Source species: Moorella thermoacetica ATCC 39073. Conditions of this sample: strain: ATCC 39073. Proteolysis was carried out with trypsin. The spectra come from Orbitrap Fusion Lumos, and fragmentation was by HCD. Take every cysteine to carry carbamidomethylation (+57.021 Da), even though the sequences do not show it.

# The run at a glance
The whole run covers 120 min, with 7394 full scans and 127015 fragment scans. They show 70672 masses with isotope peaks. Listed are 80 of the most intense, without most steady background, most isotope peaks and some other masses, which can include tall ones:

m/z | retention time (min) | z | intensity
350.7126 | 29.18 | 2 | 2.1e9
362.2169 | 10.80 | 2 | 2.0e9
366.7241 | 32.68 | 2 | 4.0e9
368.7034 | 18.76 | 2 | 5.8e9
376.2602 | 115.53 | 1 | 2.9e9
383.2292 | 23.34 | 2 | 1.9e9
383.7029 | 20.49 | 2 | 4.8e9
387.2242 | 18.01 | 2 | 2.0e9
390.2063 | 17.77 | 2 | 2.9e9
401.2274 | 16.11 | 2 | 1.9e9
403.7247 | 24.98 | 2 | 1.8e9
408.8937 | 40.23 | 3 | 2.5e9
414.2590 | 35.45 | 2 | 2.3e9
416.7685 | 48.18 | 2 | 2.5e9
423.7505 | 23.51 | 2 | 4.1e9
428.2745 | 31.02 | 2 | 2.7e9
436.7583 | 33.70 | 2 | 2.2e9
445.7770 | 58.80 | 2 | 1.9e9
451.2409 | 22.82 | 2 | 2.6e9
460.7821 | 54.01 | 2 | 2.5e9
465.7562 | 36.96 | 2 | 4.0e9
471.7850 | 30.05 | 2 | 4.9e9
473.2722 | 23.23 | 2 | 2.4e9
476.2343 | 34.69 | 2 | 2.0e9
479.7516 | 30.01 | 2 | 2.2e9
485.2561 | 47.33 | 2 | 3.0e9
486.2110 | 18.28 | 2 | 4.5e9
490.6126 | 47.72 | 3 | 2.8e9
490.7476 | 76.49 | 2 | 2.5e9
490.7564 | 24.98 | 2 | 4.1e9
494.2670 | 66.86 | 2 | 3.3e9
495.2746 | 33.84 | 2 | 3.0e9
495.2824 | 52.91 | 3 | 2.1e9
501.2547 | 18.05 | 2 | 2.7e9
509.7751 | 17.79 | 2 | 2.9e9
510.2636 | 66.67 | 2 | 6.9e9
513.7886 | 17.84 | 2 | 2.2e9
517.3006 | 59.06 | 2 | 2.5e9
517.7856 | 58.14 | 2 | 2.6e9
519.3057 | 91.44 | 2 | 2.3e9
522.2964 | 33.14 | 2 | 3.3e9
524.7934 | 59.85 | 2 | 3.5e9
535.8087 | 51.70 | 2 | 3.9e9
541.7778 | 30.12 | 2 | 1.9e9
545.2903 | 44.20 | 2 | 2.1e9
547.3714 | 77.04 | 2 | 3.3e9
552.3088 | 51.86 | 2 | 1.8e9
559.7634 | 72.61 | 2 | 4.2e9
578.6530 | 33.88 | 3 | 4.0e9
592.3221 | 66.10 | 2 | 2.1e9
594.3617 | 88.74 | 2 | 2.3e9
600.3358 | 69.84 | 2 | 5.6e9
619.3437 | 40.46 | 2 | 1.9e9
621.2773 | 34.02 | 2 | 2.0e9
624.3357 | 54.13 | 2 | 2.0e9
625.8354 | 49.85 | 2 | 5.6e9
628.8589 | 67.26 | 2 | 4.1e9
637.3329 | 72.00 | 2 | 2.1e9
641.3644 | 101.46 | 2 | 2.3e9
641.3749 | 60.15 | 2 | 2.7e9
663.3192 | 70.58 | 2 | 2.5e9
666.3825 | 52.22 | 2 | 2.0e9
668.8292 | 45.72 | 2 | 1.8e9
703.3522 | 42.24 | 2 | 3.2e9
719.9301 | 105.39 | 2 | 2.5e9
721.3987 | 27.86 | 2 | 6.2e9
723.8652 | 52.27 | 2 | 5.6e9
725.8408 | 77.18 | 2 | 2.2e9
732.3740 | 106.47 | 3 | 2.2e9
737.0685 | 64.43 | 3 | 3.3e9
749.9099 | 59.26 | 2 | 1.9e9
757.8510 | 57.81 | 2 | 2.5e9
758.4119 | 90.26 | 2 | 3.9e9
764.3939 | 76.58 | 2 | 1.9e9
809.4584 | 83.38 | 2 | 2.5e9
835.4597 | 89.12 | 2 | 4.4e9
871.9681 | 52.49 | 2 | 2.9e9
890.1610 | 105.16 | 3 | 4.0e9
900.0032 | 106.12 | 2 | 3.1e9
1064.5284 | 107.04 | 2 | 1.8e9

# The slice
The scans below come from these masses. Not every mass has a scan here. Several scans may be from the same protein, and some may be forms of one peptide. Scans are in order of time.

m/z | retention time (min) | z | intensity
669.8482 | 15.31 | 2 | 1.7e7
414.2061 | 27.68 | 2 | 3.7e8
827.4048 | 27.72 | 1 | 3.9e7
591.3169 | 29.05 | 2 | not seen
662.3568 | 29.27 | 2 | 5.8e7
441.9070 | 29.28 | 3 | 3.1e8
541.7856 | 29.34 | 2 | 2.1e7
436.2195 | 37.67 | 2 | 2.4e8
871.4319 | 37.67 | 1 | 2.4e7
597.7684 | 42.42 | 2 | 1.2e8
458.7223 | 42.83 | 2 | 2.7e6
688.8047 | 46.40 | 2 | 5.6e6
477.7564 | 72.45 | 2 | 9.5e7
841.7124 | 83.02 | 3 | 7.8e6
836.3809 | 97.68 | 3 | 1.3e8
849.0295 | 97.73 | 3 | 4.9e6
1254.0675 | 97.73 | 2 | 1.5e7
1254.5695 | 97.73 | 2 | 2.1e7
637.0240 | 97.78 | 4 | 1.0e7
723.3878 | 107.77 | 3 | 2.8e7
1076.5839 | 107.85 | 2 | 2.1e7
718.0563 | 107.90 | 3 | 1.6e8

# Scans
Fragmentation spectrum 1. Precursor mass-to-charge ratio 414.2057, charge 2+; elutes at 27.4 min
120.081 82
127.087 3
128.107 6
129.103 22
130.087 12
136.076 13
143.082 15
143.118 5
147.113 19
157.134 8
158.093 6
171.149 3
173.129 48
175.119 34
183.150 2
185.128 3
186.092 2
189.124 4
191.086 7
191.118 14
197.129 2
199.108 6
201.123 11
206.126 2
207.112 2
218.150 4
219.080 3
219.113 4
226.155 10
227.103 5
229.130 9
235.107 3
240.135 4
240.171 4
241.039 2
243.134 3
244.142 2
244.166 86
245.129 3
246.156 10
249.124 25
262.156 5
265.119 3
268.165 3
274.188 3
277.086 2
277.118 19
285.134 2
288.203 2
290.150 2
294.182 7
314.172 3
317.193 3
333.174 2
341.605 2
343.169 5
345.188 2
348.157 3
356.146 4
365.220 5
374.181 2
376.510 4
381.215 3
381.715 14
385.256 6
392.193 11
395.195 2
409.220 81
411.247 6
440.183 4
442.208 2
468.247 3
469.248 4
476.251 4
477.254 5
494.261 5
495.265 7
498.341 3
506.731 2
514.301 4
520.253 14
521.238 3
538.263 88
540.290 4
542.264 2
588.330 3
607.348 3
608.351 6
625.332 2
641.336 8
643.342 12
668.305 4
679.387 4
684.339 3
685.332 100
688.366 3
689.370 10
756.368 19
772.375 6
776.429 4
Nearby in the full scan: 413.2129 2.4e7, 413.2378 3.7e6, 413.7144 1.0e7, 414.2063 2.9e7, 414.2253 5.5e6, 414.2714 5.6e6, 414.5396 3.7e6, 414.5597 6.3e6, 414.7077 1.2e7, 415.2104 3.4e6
Peptide call: AAFEYAR
Chance of being right: 99%
Identified fragments: 175.119 y1, 246.156 y2, 409.220 y3, 538.263 y4, 685.332 y5, 343.169 y5^2+, 756.368 y6, 143.082 b2, 290.150 b3, 158.093 y1-17, 229.130 y2-17, 392.193 y3-17, 520.253 y4-18, 521.238 y4-17, 668.305 y5-17, 262.156 a3, 191.118 internal-AF-28, 207.112 internal-YA-28, 219.113 internal-AF, 235.107 internal-YA, 249.124 internal-FE-28, 277.118 internal-FE, 348.157 internal-AFE, 440.183 internal-FEY, 120.081 Imm-F, 136.076 Imm-Y
Looks chimeric with: ALEEPLR [z=2] - 185.128 b2, 288.203 y2, 314.172 b3, 385.256 y3, 514.301 y4, 643.342 y5

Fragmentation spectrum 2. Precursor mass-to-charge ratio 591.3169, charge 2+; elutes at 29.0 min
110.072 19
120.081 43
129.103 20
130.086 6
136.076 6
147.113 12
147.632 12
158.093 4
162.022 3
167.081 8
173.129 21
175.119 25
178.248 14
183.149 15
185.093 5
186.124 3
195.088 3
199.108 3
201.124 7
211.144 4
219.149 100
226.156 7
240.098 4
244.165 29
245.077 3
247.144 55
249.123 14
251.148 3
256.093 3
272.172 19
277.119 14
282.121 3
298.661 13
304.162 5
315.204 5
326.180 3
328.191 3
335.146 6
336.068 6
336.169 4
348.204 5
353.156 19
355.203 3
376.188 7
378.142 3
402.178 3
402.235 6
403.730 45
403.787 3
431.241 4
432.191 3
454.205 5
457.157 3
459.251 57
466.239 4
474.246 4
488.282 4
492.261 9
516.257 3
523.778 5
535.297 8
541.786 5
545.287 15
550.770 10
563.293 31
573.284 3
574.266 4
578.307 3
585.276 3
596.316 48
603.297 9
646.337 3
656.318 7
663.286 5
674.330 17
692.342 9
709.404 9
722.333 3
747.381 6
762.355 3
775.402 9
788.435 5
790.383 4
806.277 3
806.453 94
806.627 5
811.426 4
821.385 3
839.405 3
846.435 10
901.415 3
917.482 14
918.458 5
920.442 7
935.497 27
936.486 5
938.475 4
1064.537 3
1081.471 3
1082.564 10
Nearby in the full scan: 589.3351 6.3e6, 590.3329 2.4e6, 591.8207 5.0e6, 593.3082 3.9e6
Peptide call: VFEPIHGSAPK
Chance of being right: 99%
Identified fragments: 147.113 y1, 244.165 y2, 315.204 y3, 402.235 y4, 596.316 y6, 298.661 y6^2+, 709.404 y7, 355.203 y7^2+, 806.453 y8, 403.730 y8^2+, 935.497 y9, 1082.564 y10, 541.786 y10^2+, 247.144 b2, 376.188 b3, 938.475 b9, 129.103 y1-18, 130.086 y1-17, 226.156 y2-18, 578.307 y6-18, 788.435 y8-18, 917.482 y9-18, 219.149 a2, 183.149 internal-PI-28, 195.088 internal-HG, 211.144 internal-PI, 249.123 internal-FE-28, 251.148 internal-IH, 277.119 internal-FE, 282.121 internal-HGS, 348.204 internal-PIH, 353.156 internal-HGSA, 492.261 internal-PIHGS, 563.293 internal-PIHGSA, 110.072 Imm-H, 120.081 Imm-F

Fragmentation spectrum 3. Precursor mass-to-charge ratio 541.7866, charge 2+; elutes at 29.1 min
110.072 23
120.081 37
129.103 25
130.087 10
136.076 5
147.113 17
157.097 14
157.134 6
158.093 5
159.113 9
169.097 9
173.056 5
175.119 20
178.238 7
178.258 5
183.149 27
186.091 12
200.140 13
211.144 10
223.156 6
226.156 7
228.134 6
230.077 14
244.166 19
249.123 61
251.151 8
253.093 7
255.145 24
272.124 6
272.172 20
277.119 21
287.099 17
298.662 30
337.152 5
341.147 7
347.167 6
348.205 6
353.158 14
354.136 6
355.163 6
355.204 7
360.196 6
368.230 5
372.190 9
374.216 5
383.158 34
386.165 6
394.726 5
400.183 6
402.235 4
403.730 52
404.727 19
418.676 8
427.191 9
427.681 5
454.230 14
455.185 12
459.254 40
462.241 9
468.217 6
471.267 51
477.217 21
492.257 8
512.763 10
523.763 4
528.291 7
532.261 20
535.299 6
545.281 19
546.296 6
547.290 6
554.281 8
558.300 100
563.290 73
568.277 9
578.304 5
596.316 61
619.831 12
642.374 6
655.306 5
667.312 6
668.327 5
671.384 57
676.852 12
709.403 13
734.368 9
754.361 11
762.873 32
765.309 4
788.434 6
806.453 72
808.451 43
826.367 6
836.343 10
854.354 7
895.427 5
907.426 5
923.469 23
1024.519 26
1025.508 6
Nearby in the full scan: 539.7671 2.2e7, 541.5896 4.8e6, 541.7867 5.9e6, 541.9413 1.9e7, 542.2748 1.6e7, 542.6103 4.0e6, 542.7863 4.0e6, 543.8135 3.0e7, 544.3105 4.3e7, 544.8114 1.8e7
Compared with scan 2, the neutral mass is about 99.06 Da lighter. The peaks in common include that scan's y2, y4, y6, y6^2+, y7, y7^2+, y8 and y8^2+.
Peptide call: FEPIHGSAPK
Chance of being right: 99%
Identified fragments: 147.113 y1, 244.166 y2, 402.235 y4, 459.254 y5, 596.316 y6, 298.662 y6^2+, 709.403 y7, 355.204 y7^2+, 806.453 y8, 403.730 y8^2+, 277.119 b2, 129.103 y1-18, 130.087 y1-17, 226.156 y2-18, 578.304 y6-18, 394.726 y8-18^2+, 249.123 a2, 348.205 internal-PIH, 353.158 internal-HGSA, 492.257 internal-PIHGS, 563.290 internal-PIHGSA, 110.072 Imm-H, 120.081 Imm-F

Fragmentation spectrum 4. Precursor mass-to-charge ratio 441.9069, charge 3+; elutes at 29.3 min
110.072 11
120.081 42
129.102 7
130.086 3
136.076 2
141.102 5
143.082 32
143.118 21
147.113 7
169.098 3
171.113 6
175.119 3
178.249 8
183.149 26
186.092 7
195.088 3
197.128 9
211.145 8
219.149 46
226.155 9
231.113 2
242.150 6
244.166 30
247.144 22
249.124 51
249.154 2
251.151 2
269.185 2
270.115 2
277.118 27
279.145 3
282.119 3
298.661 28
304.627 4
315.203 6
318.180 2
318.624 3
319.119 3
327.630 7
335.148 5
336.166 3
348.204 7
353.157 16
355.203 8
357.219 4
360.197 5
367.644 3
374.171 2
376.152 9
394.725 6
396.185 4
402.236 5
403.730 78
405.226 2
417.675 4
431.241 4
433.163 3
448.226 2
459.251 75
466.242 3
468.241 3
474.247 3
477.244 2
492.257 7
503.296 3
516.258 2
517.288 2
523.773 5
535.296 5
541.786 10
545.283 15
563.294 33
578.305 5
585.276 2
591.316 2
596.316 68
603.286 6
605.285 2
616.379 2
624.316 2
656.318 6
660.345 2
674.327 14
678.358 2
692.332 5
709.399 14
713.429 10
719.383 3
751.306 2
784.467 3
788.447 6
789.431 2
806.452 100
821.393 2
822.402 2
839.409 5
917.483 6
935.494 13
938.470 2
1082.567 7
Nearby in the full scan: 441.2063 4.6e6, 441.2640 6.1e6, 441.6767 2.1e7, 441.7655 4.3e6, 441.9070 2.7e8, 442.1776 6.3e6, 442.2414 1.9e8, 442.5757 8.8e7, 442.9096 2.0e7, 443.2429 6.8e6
Against scan 2, this peptide measures about 142.08 Da heavier. Shared peaks include scan 2's y6^2+, y7, y7^2+, y8, y8^2+, y9, y10 and y10^2+.
Peptide call: AAVFEPIHGSAPK
Chance of being right: 99%
Identified fragments: 147.113 y1, 244.166 y2, 315.203 y3, 402.236 y4, 596.316 y6, 298.661 y6^2+, 709.399 y7, 355.203 y7^2+, 806.452 y8, 403.730 y8^2+, 935.494 y9, 1082.567 y10, 541.786 y10^2+, 591.316 y11^2+, 143.082 b2, 242.150 b3, 129.102 y1-18, 130.086 y1-17, 226.155 y2-18, 578.305 y6-18, 788.447 y8-18, 789.431 y8-17, 394.725 y8-18^2+, 917.483 y9-18, 143.118 internal-AV-28, 171.113 internal-AV, 183.149 internal-PI-28, 195.088 internal-HG, 211.145 internal-PI, 219.149 internal-VF-28, 247.144 internal-VF, 249.124 internal-FE-28, 251.151 internal-IH, 277.118 internal-FE, 282.119 internal-HGS, 318.180 internal-AVF, 348.204 internal-PIH, 353.157 internal-HGSA, 374.171 internal-FEP, 405.226 internal-PIHG, 477.244 internal-EPIH, 492.257 internal-PIHGS, 563.294 internal-PIHGSA, 110.072 Imm-H, 120.081 Imm-F
Looks chimeric with: PAPLQSLR [z=2] - 169.098 b2, 175.119 y1, 503.296 y4, 616.379 y5, 713.429 y6, 784.467 y7

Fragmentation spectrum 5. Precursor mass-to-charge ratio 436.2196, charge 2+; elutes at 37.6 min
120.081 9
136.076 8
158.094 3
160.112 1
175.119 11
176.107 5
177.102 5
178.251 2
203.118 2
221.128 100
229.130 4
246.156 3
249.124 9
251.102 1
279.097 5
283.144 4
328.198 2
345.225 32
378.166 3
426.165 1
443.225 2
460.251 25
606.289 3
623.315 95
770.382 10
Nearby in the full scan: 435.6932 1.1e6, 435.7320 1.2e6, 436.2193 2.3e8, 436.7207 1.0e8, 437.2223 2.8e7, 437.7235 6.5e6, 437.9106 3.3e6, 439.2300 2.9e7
Peptide call: TFYDVAR
Chance of being right: 99%
Identified fragments: 175.119 y1, 246.156 y2, 345.225 y3, 460.251 y4, 623.315 y5, 770.382 y6, 249.124 b2, 158.094 y1-17, 229.130 y2-17, 328.198 y3-17, 443.225 y4-17, 606.289 y5-17, 221.128 a2, 251.102 internal-YD-28, 279.097 internal-YD, 378.166 internal-YDV, 426.165 internal-FYD, 120.081 Imm-F, 136.076 Imm-Y

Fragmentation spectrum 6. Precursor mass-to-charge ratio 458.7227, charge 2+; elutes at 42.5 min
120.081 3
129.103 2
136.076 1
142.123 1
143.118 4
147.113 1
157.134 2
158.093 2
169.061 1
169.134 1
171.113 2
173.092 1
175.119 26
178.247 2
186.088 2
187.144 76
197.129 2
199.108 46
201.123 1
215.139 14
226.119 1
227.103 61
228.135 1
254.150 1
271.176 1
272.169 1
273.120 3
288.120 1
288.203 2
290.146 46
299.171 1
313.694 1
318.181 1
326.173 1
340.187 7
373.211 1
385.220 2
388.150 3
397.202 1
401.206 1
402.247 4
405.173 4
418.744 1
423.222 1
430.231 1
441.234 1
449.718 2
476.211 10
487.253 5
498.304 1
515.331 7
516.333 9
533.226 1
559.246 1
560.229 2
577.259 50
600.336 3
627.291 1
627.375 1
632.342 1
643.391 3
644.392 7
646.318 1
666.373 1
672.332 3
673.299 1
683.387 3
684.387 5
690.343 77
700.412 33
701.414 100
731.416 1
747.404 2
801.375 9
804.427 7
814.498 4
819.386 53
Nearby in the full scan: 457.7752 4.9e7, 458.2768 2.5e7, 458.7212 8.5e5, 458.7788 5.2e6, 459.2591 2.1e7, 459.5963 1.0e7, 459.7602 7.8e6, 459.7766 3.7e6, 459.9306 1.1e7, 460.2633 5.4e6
Peptide call: PEITADDR
Chance of being right: 99%
Identified fragments: 175.119 y1, 290.146 y2, 405.173 y3, 476.211 y4, 577.259 y5, 690.343 y6, 819.386 y7, 227.103 b2, 340.187 b3, 441.234 b4, 158.093 y1-17, 273.120 y2-17, 388.150 y3-17, 559.246 y5-18, 560.229 y5-17, 672.332 y6-18, 801.375 y7-18, 423.222 b4-18, 199.108 a2, 449.718 p-18^2+, 173.092 internal-TA, 187.144 internal-IT-28, 197.129 internal-IT-18, 215.139 internal-IT, 288.120 internal-TAD, 401.206 internal-ITAD

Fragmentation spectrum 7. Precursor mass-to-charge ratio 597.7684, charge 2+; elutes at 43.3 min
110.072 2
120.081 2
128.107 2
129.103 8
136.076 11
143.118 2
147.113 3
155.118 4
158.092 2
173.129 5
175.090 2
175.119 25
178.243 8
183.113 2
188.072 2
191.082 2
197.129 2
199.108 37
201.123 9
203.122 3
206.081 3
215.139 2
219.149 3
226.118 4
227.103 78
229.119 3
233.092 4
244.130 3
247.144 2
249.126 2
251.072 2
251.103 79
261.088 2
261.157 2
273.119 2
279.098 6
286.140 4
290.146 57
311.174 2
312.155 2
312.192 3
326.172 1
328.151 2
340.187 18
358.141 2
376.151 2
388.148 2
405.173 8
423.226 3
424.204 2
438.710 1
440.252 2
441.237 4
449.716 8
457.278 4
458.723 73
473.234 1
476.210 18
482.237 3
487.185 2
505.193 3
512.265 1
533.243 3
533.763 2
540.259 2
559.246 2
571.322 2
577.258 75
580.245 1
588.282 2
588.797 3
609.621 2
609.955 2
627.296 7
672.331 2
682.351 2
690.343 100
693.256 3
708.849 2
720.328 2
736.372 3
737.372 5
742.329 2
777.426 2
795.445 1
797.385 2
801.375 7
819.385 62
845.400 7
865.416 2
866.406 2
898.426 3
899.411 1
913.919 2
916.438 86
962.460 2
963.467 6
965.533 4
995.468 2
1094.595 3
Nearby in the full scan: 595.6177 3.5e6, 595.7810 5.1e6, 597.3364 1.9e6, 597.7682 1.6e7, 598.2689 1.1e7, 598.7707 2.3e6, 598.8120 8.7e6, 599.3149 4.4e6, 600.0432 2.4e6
Compared with scan 6, the neutral mass is about 278.09 Da heavier. The peaks in common include that scan's y1, y2, y3, y4, y5, y6 and y7. Moved by the same mass: that scan's b2 to 505.193 (b4 here).
Peptide call: DYPEITADDR
Chance of being right: 99%
Identified fragments: 175.119 y1, 290.146 y2, 405.173 y3, 476.210 y4, 577.258 y5, 690.343 y6, 819.385 y7, 916.438 y8, 458.723 y8^2+, 540.259 y9^2+, 279.098 b2, 376.151 b3, 505.193 b4, 158.092 y1-17, 273.119 y2-17, 388.148 y3-17, 559.246 y5-18, 672.331 y6-18, 801.375 y7-18, 898.426 y8-18, 899.411 y8-17, 449.716 y8-18^2+, 261.088 b2-18, 358.141 b3-18, 487.185 b4-18, 251.103 a2, 197.129 internal-IT-18, 199.108 internal-PE-28, 215.139 internal-IT, 227.103 internal-PE, 340.187 internal-PEI, 441.237 internal-PEIT, 627.296 internal-PEITAD, 136.076 Imm-Y

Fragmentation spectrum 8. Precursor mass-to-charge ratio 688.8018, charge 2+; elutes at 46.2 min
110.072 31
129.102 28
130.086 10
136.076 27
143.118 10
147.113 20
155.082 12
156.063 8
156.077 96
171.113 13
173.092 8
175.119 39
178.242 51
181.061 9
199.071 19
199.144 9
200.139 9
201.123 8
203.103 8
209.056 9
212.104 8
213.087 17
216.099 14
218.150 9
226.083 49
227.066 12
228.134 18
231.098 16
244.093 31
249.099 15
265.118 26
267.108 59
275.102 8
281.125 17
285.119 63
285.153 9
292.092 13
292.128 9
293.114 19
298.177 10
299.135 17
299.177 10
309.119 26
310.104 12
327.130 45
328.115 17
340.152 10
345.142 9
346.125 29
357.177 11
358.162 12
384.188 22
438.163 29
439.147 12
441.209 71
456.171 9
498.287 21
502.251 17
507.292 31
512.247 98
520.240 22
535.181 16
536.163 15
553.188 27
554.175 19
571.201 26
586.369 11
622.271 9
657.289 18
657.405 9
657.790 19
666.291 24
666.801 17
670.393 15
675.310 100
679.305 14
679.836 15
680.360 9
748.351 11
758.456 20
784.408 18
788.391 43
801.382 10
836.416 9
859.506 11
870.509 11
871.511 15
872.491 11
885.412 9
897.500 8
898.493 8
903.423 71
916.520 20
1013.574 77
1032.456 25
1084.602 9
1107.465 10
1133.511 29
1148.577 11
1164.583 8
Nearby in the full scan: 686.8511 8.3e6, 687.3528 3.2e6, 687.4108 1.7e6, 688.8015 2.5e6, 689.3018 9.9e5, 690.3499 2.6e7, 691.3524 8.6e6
Peptide call: ENTEDLYAGVEH
Chance of being right: 99%
Identified fragments: 156.077 y1, 285.119 y2, 384.188 y3, 441.209 y4, 512.247 y5, 675.310 y6, 788.391 y7, 903.423 y8, 1032.456 y9, 1133.511 y10, 244.093 b2, 345.142 b3, 267.108 y2-18, 885.412 y8-18, 226.083 b2-18, 227.066 b2-17, 327.130 b3-18, 328.115 b3-17, 456.171 b4-18, 571.201 b5-18, 216.099 a2, 203.103 internal-TE-28, 213.087 internal-TE-18, 228.134 internal-AGV, 231.098 internal-TE, 292.128 internal-YAG, 340.152 internal-EDL-18, 346.125 internal-TED, 357.177 internal-AGVE, 358.162 internal-EDL, 110.072 Imm-H, 136.076 Imm-Y

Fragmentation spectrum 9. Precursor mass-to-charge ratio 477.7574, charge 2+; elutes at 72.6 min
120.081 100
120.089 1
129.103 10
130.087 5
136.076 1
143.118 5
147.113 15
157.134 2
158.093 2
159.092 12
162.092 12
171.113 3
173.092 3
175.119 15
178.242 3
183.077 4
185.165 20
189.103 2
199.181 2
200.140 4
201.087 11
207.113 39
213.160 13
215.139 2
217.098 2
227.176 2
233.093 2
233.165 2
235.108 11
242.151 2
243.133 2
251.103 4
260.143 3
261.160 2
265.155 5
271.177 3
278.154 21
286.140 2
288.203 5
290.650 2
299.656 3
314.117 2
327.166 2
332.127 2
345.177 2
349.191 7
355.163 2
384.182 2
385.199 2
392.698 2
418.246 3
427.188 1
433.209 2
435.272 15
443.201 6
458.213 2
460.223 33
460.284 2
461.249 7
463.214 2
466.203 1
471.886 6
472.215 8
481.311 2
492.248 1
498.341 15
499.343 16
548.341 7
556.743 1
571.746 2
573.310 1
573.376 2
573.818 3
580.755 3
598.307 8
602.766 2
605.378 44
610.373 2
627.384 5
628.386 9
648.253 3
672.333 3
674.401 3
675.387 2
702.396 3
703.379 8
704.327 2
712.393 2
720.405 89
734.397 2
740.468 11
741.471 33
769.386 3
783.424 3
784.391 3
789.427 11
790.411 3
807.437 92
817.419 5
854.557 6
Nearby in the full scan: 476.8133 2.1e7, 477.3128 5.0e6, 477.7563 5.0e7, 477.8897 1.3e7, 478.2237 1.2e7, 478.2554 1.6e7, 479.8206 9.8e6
Peptide call: FSDGLFLR
Chance of being right: 99%
Identified fragments: 175.119 y1, 288.203 y2, 435.272 y3, 605.378 y5, 720.405 y6, 807.437 y7, 235.108 b2, 158.093 y1-17, 271.177 y2-17, 418.246 y3-17, 702.396 y6-18, 703.379 y6-17, 789.427 y7-18, 790.411 y7-17, 217.098 b2-18, 332.127 b3-18, 207.113 a2, 143.118 internal-GL-28, 171.113 internal-GL, 233.165 internal-LF-28, 261.160 internal-LF, 286.140 internal-DGL, 433.209 internal-DGLF, 120.081 Imm-F

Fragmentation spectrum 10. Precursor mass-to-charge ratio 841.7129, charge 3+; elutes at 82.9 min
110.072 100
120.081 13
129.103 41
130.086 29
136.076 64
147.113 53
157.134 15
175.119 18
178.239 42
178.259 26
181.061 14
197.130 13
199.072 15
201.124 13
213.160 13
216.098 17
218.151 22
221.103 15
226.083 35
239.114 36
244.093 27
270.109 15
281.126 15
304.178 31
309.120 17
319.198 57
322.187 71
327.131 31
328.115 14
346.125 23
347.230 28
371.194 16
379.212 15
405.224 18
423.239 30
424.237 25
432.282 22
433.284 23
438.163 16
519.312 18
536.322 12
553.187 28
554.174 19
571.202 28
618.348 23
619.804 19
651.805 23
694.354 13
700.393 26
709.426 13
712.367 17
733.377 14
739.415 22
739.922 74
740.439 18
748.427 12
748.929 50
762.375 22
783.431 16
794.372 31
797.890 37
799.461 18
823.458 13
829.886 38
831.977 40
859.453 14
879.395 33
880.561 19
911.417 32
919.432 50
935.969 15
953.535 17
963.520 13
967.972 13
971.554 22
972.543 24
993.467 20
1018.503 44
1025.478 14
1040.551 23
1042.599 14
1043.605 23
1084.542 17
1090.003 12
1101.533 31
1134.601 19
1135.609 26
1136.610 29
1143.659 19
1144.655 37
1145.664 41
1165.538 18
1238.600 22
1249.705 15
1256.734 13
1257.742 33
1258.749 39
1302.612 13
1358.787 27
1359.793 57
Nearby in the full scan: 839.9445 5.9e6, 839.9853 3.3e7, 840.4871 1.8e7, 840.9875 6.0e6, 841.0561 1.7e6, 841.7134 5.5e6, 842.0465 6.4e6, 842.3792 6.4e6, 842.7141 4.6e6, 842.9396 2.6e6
Peptide call: ENTEDLYAGVEHM(ox)VGEDAAESIK
Chance of being right: 99%
Identified fragments: 147.113 y1, 347.230 y3, 618.348 y6, 733.377 y7, 919.432 y9, 1018.503 y10, 1165.538 y11, 1302.612 y12, 651.805 y12^2+, 794.372 y15^2+, 829.886 y16^2+, 911.417 y17^2+, 967.972 y18^2+, 1025.478 y19^2+, 1090.003 y20^2+, 244.093 b2, 129.103 y1-18, 130.086 y1-17, 1238.600 y12-64, 619.804 y12-64^2+, 762.375 y15-64^2+, 797.890 y16-64^2+, 935.969 y18-64^2+, 226.083 b2-18, 327.131 b3-18, 328.115 b3-17, 571.202 b5-18, 216.098 a2, 346.125 internal-TED, 110.072 Imm-H, 136.076 Imm-Y

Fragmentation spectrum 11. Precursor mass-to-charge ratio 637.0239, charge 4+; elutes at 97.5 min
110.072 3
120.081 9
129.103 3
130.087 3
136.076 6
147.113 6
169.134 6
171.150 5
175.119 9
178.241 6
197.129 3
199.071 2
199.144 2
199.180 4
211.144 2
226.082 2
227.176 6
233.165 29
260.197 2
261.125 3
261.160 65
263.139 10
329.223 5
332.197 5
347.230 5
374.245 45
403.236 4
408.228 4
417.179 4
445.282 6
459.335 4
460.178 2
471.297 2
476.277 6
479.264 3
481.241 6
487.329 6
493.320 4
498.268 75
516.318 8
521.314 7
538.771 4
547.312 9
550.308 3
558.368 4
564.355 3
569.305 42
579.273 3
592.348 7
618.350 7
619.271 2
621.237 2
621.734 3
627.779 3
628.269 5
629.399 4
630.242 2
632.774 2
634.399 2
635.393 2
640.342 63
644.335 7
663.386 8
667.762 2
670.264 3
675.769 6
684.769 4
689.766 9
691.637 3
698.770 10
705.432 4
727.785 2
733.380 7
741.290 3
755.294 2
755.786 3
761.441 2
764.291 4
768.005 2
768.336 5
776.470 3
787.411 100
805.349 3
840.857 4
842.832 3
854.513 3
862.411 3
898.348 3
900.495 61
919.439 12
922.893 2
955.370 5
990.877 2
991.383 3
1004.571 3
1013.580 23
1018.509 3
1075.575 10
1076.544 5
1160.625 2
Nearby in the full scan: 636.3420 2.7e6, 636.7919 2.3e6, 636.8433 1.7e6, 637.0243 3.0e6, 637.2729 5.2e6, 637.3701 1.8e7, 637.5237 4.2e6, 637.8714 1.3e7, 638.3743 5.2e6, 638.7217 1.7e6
Relative to scan 10, the neutral mass is about 21.95 Da heavier. Recurring here: scan 10's y1, y3, y6, y7, y9 and y10. Moved by the same mass, divided by the ion's charge: scan 10's y15^2+ to 805.349, y16^2+ to 840.857.
Peptide call: ENTEDLYAGVEHMVGEDAAESIK and a calcium ion in place of two protons (+37.947 Da), position not fixed by the fragments
Chance of being right: 90%
Identified fragments: 147.113 y1, 260.197 y2, 347.230 y3, 476.277 y4, 547.312 y5, 618.350 y6, 733.380 y7, 862.411 y8, 919.439 y9, 1018.509 y10, 805.349 y15^2+, 840.857 y16^2+, 768.005 y21^3+, 698.770 b12^2+, 764.291 b13^2+, 129.103 y1-18, 130.087 y1-17, 329.223 y3-18, 768.336 y14-17^2+, 226.082 b2-18, 689.766 b12-18^2+, 755.294 b13-18^2+, 755.786 b13-17^2+, 898.348 b16-17^2+, 955.370 b17-18^2+, 990.877 b18-18^2+, 991.383 b18-17^2+, 632.774 p-17^4+, 110.072 Imm-H, 136.076 Imm-Y

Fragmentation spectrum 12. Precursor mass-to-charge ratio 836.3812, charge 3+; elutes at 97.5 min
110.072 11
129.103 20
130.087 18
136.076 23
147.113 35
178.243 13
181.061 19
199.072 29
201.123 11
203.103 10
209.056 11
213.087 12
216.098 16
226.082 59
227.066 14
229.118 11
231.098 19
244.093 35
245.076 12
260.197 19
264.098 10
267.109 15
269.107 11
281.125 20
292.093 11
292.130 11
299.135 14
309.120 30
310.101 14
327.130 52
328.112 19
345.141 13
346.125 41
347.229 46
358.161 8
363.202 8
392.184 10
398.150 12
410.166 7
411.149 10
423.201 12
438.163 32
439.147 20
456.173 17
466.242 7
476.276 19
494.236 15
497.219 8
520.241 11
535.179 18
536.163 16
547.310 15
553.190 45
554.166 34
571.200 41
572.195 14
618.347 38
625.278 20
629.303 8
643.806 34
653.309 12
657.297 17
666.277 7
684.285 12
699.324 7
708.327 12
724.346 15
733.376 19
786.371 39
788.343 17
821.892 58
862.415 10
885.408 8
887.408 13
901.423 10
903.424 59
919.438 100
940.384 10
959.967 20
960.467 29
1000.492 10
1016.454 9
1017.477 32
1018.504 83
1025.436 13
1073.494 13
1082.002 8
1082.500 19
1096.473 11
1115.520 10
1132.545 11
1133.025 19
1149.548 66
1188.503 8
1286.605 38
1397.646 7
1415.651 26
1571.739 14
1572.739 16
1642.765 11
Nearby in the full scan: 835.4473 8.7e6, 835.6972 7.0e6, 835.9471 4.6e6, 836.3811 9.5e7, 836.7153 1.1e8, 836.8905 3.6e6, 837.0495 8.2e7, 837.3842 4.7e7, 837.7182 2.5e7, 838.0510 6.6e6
Against scan 10, the neutral mass is about 16.00 Da lighter. Recurring here: scan 10's b2, y1, y3, y6, y7, y9 and y10. Shifted by that mass, divided by the ion's charge: scan 10's y11 to 1149.548, y12 to 1286.605, y12^2+ to 643.806, y15^2+ to 786.371, y16^2+ to 821.892.
Peptide call: ENTEDLYAGVEHMVGEDAAESIK
Chance of being right: 99%
Identified fragments: 147.113 y1, 260.197 y2, 347.229 y3, 476.276 y4, 547.310 y5, 618.347 y6, 733.376 y7, 862.415 y8, 919.438 y9, 1018.504 y10, 1149.548 y11, 1286.605 y12, 643.806 y12^2+, 1415.651 y13, 708.327 y13^2+, 1571.739 y15, 786.371 y15^2+, 1642.765 y16, 821.892 y16^2+, 903.424 y17^2+, 959.967 y18^2+, 1017.477 y19^2+, 1082.002 y20^2+, 244.093 b2, 345.141 b3, 129.103 y1-18, 130.087 y1-17, 423.201 y8-17^2+, 901.423 y9-18, 1000.492 y10-18, 1397.646 y13-18, 699.324 y13-18^2+, 1073.494 y20-17^2+, 226.082 b2-18, 227.066 b2-17, 327.130 b3-18, 328.112 b3-17, 456.173 b4-18, 571.200 b5-18, 684.285 b6-18, 216.098 a2, 201.123 internal-SI, 203.103 internal-TE-28, 213.087 internal-TE-18, 229.118 internal-DL, 231.098 internal-TE, 245.076 internal-ED, 267.109 internal-EH, 269.107 internal-HM, 292.130 internal-YAG, 346.125 internal-TED, 358.161 internal-EDL, 392.184 internal-DLY, 398.150 internal-EHM, 497.219 internal-VEHM, 110.072 Imm-H, 136.076 Imm-Y, 960.467 y18^2+ isotope, 1082.500 y20^2+ isotope, 1572.739 y15 isotope

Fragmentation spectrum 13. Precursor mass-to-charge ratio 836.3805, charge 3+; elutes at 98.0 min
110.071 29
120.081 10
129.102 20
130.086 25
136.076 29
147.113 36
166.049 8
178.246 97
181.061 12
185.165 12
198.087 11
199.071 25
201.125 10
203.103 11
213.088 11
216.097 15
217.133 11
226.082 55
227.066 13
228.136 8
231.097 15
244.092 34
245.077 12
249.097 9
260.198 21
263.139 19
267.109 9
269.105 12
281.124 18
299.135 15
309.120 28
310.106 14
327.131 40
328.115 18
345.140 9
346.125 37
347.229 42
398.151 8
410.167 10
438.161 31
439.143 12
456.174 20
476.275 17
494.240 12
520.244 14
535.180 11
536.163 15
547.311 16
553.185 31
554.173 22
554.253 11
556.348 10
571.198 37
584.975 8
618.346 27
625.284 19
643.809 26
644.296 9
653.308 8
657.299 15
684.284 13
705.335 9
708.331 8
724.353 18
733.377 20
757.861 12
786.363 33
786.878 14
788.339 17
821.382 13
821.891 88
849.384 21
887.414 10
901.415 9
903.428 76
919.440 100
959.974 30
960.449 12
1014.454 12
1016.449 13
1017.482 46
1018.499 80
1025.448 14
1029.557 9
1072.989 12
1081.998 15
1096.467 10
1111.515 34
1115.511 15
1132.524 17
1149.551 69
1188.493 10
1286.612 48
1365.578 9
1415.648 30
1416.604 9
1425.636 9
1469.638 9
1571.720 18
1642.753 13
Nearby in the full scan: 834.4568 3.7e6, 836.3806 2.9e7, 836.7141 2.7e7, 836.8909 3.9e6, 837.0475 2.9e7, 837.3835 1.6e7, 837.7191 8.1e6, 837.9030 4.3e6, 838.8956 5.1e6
The same precursor as scan 12 and at about the same time. Recurring here: scan 12's y15, y15^2+, y16, y16^2+, y17^2+, y18^2+, y19^2+ and y20^2+.
Peptide call: ENTEDLYAGVEHMVGEDAAESIK
Chance of being right: 99%
Identified fragments: 147.113 y1, 260.198 y2, 347.229 y3, 476.275 y4, 547.311 y5, 618.346 y6, 733.377 y7, 919.440 y9, 1018.499 y10, 1149.551 y11, 1286.612 y12, 643.809 y12^2+, 1415.648 y13, 708.331 y13^2+, 757.861 y14^2+, 1571.720 y15, 786.363 y15^2+, 1642.753 y16, 821.891 y16^2+, 903.428 y17^2+, 959.974 y18^2+, 1017.482 y19^2+, 1081.998 y20^2+, 1132.524 y21^2+, 244.092 b2, 345.140 b3, 1016.449 b19^2+, 129.102 y1-18, 130.086 y1-17, 901.415 y9-18, 1072.989 y20-18^2+, 226.082 b2-18, 227.066 b2-17, 327.131 b3-18, 328.115 b3-17, 456.174 b4-18, 571.198 b5-18, 684.284 b6-18, 216.097 a2, 201.125 internal-SI, 203.103 internal-TE-28, 213.088 internal-TE-18, 228.136 internal-AGV, 231.097 internal-TE, 245.077 internal-ED, 249.097 internal-EH-18, 267.109 internal-EH, 269.105 internal-HM, 346.125 internal-TED, 398.151 internal-EHM, 110.071 Imm-H, 136.076 Imm-Y

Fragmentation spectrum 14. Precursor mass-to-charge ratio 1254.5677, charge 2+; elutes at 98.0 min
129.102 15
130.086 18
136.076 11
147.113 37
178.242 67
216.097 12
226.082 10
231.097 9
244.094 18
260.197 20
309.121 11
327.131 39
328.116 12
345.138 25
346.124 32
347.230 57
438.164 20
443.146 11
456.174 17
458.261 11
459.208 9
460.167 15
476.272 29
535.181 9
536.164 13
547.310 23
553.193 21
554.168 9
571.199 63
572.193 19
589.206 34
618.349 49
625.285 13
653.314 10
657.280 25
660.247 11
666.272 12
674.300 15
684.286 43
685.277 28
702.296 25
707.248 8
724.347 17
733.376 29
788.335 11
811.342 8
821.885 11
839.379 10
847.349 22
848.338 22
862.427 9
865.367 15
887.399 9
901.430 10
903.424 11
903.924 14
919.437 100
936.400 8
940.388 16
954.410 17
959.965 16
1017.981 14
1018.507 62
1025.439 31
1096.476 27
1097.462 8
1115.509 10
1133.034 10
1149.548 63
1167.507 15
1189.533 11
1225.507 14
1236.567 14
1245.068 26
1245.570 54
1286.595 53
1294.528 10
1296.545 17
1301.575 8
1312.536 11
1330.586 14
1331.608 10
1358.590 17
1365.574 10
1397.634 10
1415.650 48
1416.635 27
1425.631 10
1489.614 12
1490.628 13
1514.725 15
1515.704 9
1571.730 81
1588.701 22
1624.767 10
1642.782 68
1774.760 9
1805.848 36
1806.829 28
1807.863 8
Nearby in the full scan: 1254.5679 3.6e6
Peptide call: ENTEDLYAGVEHMVGEDAAESIK picked at isotope +1
Chance of being right: 99%
Identified fragments: 147.113 y1, 260.197 y2, 347.230 y3, 476.272 y4, 547.310 y5, 618.349 y6, 733.376 y7, 862.427 y8, 919.437 y9, 1018.507 y10, 1149.548 y11, 1286.595 y12, 1415.650 y13, 1514.725 y14, 1571.730 y15, 1642.782 y16, 821.885 y16^2+, 1805.848 y17, 903.424 y17^2+, 959.965 y18^2+, 1189.533 y22^2+, 244.094 b2, 345.138 b3, 589.206 b5, 702.296 b6, 865.367 b7, 936.400 b8, 1358.590 b12, 1489.614 b13, 1588.701 b14, 1774.760 b16, 129.102 y1-18, 130.086 y1-17, 458.261 y4-18, 901.430 y9-18, 1397.634 y13-18, 1624.767 y16-18, 226.082 b2-18, 327.131 b3-18, 328.116 b3-17, 456.174 b4-18, 571.199 b5-18, 684.286 b6-18, 685.277 b6-17, 847.349 b7-18, 848.338 b7-17, 216.097 a2, 674.300 a6, 1330.586 a12, 1245.068 p-18^2+, 1245.570 p-17^2+, 231.097 internal-TE, 346.124 internal-TED, 459.208 internal-TEDL, 460.167 internal-NTED, 136.076 Imm-Y, 903.924 y17^2+ isotope, 1490.628 b13 isotope

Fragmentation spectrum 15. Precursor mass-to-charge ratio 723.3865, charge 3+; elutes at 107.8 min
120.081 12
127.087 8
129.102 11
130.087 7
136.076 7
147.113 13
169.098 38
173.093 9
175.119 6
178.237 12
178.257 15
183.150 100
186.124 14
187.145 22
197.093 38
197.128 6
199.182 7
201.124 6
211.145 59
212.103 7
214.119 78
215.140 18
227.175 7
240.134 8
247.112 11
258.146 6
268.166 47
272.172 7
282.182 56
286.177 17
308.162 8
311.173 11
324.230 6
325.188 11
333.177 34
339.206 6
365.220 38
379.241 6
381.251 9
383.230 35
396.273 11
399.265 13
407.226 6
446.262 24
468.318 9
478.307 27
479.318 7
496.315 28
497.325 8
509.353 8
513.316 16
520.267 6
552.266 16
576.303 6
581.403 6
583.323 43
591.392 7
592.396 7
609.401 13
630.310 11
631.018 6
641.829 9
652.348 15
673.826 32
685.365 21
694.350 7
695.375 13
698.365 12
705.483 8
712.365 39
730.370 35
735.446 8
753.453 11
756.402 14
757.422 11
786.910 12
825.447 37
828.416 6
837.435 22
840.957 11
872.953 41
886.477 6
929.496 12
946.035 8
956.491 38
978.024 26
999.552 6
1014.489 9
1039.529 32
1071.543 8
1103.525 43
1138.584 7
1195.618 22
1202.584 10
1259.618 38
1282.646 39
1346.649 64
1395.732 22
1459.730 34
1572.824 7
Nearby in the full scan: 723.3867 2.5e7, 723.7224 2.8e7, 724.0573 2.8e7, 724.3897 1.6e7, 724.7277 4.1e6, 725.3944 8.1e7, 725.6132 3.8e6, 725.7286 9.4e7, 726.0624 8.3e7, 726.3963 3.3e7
Peptide call: VNPLATILSGVM(ox)MLEHLGEK
Chance of being right: 95%
Identified fragments: 147.113 y1, 333.177 y3, 446.262 y4, 583.323 y5, 712.365 y6, 825.447 y7, 956.491 y8, 1103.525 y9, 552.266 y9^2+, 1202.584 y10, 1259.618 y11, 630.310 y11^2+, 1346.649 y12, 673.826 y12^2+, 1459.730 y13, 730.370 y13^2+, 1572.824 y14, 786.910 y14^2+, 837.435 y15^2+, 872.953 y16^2+, 929.496 y17^2+, 978.024 y18^2+, 652.348 y18^3+, 214.119 b2, 311.173 b3, 129.102 y1-18, 130.087 y1-17, 258.146 y2-18, 694.350 y6-18, 1039.529 y9-64, 520.267 y9-64^2+, 1195.618 y11-64, 1282.646 y12-64, 641.829 y12-64^2+, 1395.732 y13-64, 840.957 y16-64^2+, 197.093 b2-17, 407.226 b4-17, 186.124 a2, 173.093 internal-AT, 183.150 internal-PL-28, 187.145 internal-TI-28, 197.128 internal-TI-18, 199.182 internal-IL-28, 201.124 internal-LS, 211.145 internal-PL, 212.103 internal-NP, 215.140 internal-TI, 227.175 internal-IL, 247.112 internal-VM(ox), 268.166 internal-LAT-18, 282.182 internal-PLA, 286.177 internal-LAT, 325.188 internal-NPL, 383.230 internal-PLAT, 496.315 internal-PLATI, 609.401 internal-PLATIL

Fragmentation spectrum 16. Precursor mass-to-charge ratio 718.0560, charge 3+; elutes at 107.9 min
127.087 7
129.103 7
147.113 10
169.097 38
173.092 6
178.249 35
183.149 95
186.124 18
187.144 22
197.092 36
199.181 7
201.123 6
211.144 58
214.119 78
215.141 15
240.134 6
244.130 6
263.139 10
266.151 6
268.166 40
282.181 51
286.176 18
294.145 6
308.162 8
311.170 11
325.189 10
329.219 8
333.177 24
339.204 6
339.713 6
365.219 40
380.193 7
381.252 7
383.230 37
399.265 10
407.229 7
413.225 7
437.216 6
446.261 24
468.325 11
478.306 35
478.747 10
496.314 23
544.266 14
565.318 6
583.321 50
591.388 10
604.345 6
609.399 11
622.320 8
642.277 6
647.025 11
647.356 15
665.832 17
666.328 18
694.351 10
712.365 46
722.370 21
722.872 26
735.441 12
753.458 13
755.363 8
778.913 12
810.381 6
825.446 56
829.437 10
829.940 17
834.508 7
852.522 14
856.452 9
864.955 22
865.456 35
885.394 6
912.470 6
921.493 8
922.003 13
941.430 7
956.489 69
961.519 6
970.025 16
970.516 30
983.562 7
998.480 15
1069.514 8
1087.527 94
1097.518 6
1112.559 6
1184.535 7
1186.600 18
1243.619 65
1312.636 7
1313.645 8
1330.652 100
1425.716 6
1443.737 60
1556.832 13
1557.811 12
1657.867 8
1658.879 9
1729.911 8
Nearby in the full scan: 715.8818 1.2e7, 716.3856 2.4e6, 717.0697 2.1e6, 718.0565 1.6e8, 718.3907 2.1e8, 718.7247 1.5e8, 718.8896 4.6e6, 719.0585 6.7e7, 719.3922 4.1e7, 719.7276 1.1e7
Compared with scan 15, the neutral mass is about 15.99 Da lighter. Shared peaks include scan 15's b3, y1, y3, y4, y5, y6, y7 and y8. Moved by the same mass, divided by the ion's charge: scan 15's y9 to 1087.527, y9^2+ to 544.266, y10 to 1186.600, y11 to 1243.619, y12 to 1330.652.
Peptide call: VNPLATILSGVMMLEHLGEK
Chance of being right: 99%
Identified fragments: 147.113 y1, 333.177 y3, 446.261 y4, 583.321 y5, 712.365 y6, 825.446 y7, 413.225 y7^2+, 956.489 y8, 478.747 y8^2+, 1087.527 y9, 544.266 y9^2+, 1186.600 y10, 1243.619 y11, 1330.652 y12, 665.832 y12^2+, 1443.737 y13, 722.370 y13^2+, 1556.832 y14, 778.913 y14^2+, 1657.867 y15, 829.437 y15^2+, 864.955 y16^2+, 921.493 y17^2+, 970.025 y18^2+, 214.119 b2, 311.170 b3, 129.103 y1-18, 694.351 y6-18, 1069.514 y9-18, 1312.636 y12-18, 1425.716 y13-18, 961.519 y18-17^2+, 197.092 b2-17, 294.145 b3-17, 407.229 b4-17, 186.124 a2, 173.092 internal-AT, 183.149 internal-PL-28, 187.144 internal-TI-28, 201.123 internal-LS, 211.144 internal-PL, 215.141 internal-TI, 244.130 internal-SGV, 268.166 internal-LAT-18, 282.181 internal-PLA, 286.176 internal-LAT, 325.189 internal-NPL, 380.193 internal-LEH, 383.230 internal-PLAT, 437.216 internal-EHLG, 496.314 internal-PLATI, 609.399 internal-PLATIL, 666.328 y12^2+ isotope, 722.872 y13^2+ isotope, 829.940 y15^2+ isotope, 865.456 y16^2+ isotope, 922.003 y17^2+ isotope, 1313.645 y12-18 isotope, 1658.879 y15 isotope

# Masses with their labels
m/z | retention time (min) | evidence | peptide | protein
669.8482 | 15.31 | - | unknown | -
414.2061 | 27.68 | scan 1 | AAFEYAR | Isocitrate dehydrogenase (NADP) (Q2RJT1)
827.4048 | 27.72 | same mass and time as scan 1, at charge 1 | AAFEYAR | Isocitrate dehydrogenase (NADP) (Q2RJT1)
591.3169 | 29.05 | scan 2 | VFEPIHGSAPK | Isocitrate dehydrogenase (NADP) (Q2RJT1)
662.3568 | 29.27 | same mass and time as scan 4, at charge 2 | AAVFEPIHGSAPK | Isocitrate dehydrogenase (NADP) (Q2RJT1)
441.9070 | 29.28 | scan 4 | AAVFEPIHGSAPK | Isocitrate dehydrogenase (NADP) (Q2RJT1)
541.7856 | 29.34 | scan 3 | FEPIHGSAPK | Isocitrate dehydrogenase (NADP) (Q2RJT1)
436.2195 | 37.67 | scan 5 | TFYDVAR | Isocitrate dehydrogenase (NADP) (Q2RJT1)
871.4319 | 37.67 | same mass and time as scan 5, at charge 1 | TFYDVAR | Isocitrate dehydrogenase (NADP) (Q2RJT1)
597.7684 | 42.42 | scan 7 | DYPEITADDR | Isocitrate dehydrogenase (NADP) (Q2RJT1)
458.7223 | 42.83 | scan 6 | PEITADDR | Isocitrate dehydrogenase (NADP) (Q2RJT1)
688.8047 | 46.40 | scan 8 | ENTEDLYAGVEH | Isocitrate dehydrogenase (NADP) (Q2RJT1)
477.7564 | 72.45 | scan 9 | FSDGLFLR | Isocitrate dehydrogenase (NADP) (Q2RJT1)
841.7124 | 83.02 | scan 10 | ENTEDLYAGVEHM(ox)VGEDAAESIK | Isocitrate dehydrogenase (NADP) (Q2RJT1)
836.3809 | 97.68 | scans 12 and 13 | ENTEDLYAGVEHMVGEDAAESIK | Isocitrate dehydrogenase (NADP) (Q2RJT1)
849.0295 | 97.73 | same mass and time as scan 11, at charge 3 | ENTEDLYAGVEHMVGEDAAESIK + a calcium ion in place of two protons (+37.947 Da) (site open) | Isocitrate dehydrogenase (NADP) (Q2RJT1)
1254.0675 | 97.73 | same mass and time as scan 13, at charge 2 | ENTEDLYAGVEHMVGEDAAESIK | Isocitrate dehydrogenase (NADP) (Q2RJT1)
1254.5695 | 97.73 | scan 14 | ENTEDLYAGVEHMVGEDAAESIK picked at isotope +1 | Isocitrate dehydrogenase (NADP) (Q2RJT1)
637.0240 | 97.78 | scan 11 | ENTEDLYAGVEHMVGEDAAESIK and a calcium ion in place of two protons (+37.947 Da), position not fixed by the fragments | Isocitrate dehydrogenase (NADP) (Q2RJT1)
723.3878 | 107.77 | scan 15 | VNPLATILSGVM(ox)MLEHLGEK | Isocitrate dehydrogenase (NADP) (Q2RJT1)
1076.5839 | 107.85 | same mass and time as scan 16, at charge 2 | VNPLATILSGVMMLEHLGEK | Isocitrate dehydrogenase (NADP) (Q2RJT1)
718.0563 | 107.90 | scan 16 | VNPLATILSGVMMLEHLGEK | Isocitrate dehydrogenase (NADP) (Q2RJT1)

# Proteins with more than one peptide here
- Scans 1, 2, 3, 4, 5, 6, 7, 8, 9, 10, 11, 12, 13, 14, 15 and 16: 11 peptides of Isocitrate dehydrogenase (NADP) (Moth_0993, Q2RJT1). These scans cover residues 119-141, 154-160, 178-202, 254-266 and 273-292 of its 336 residues.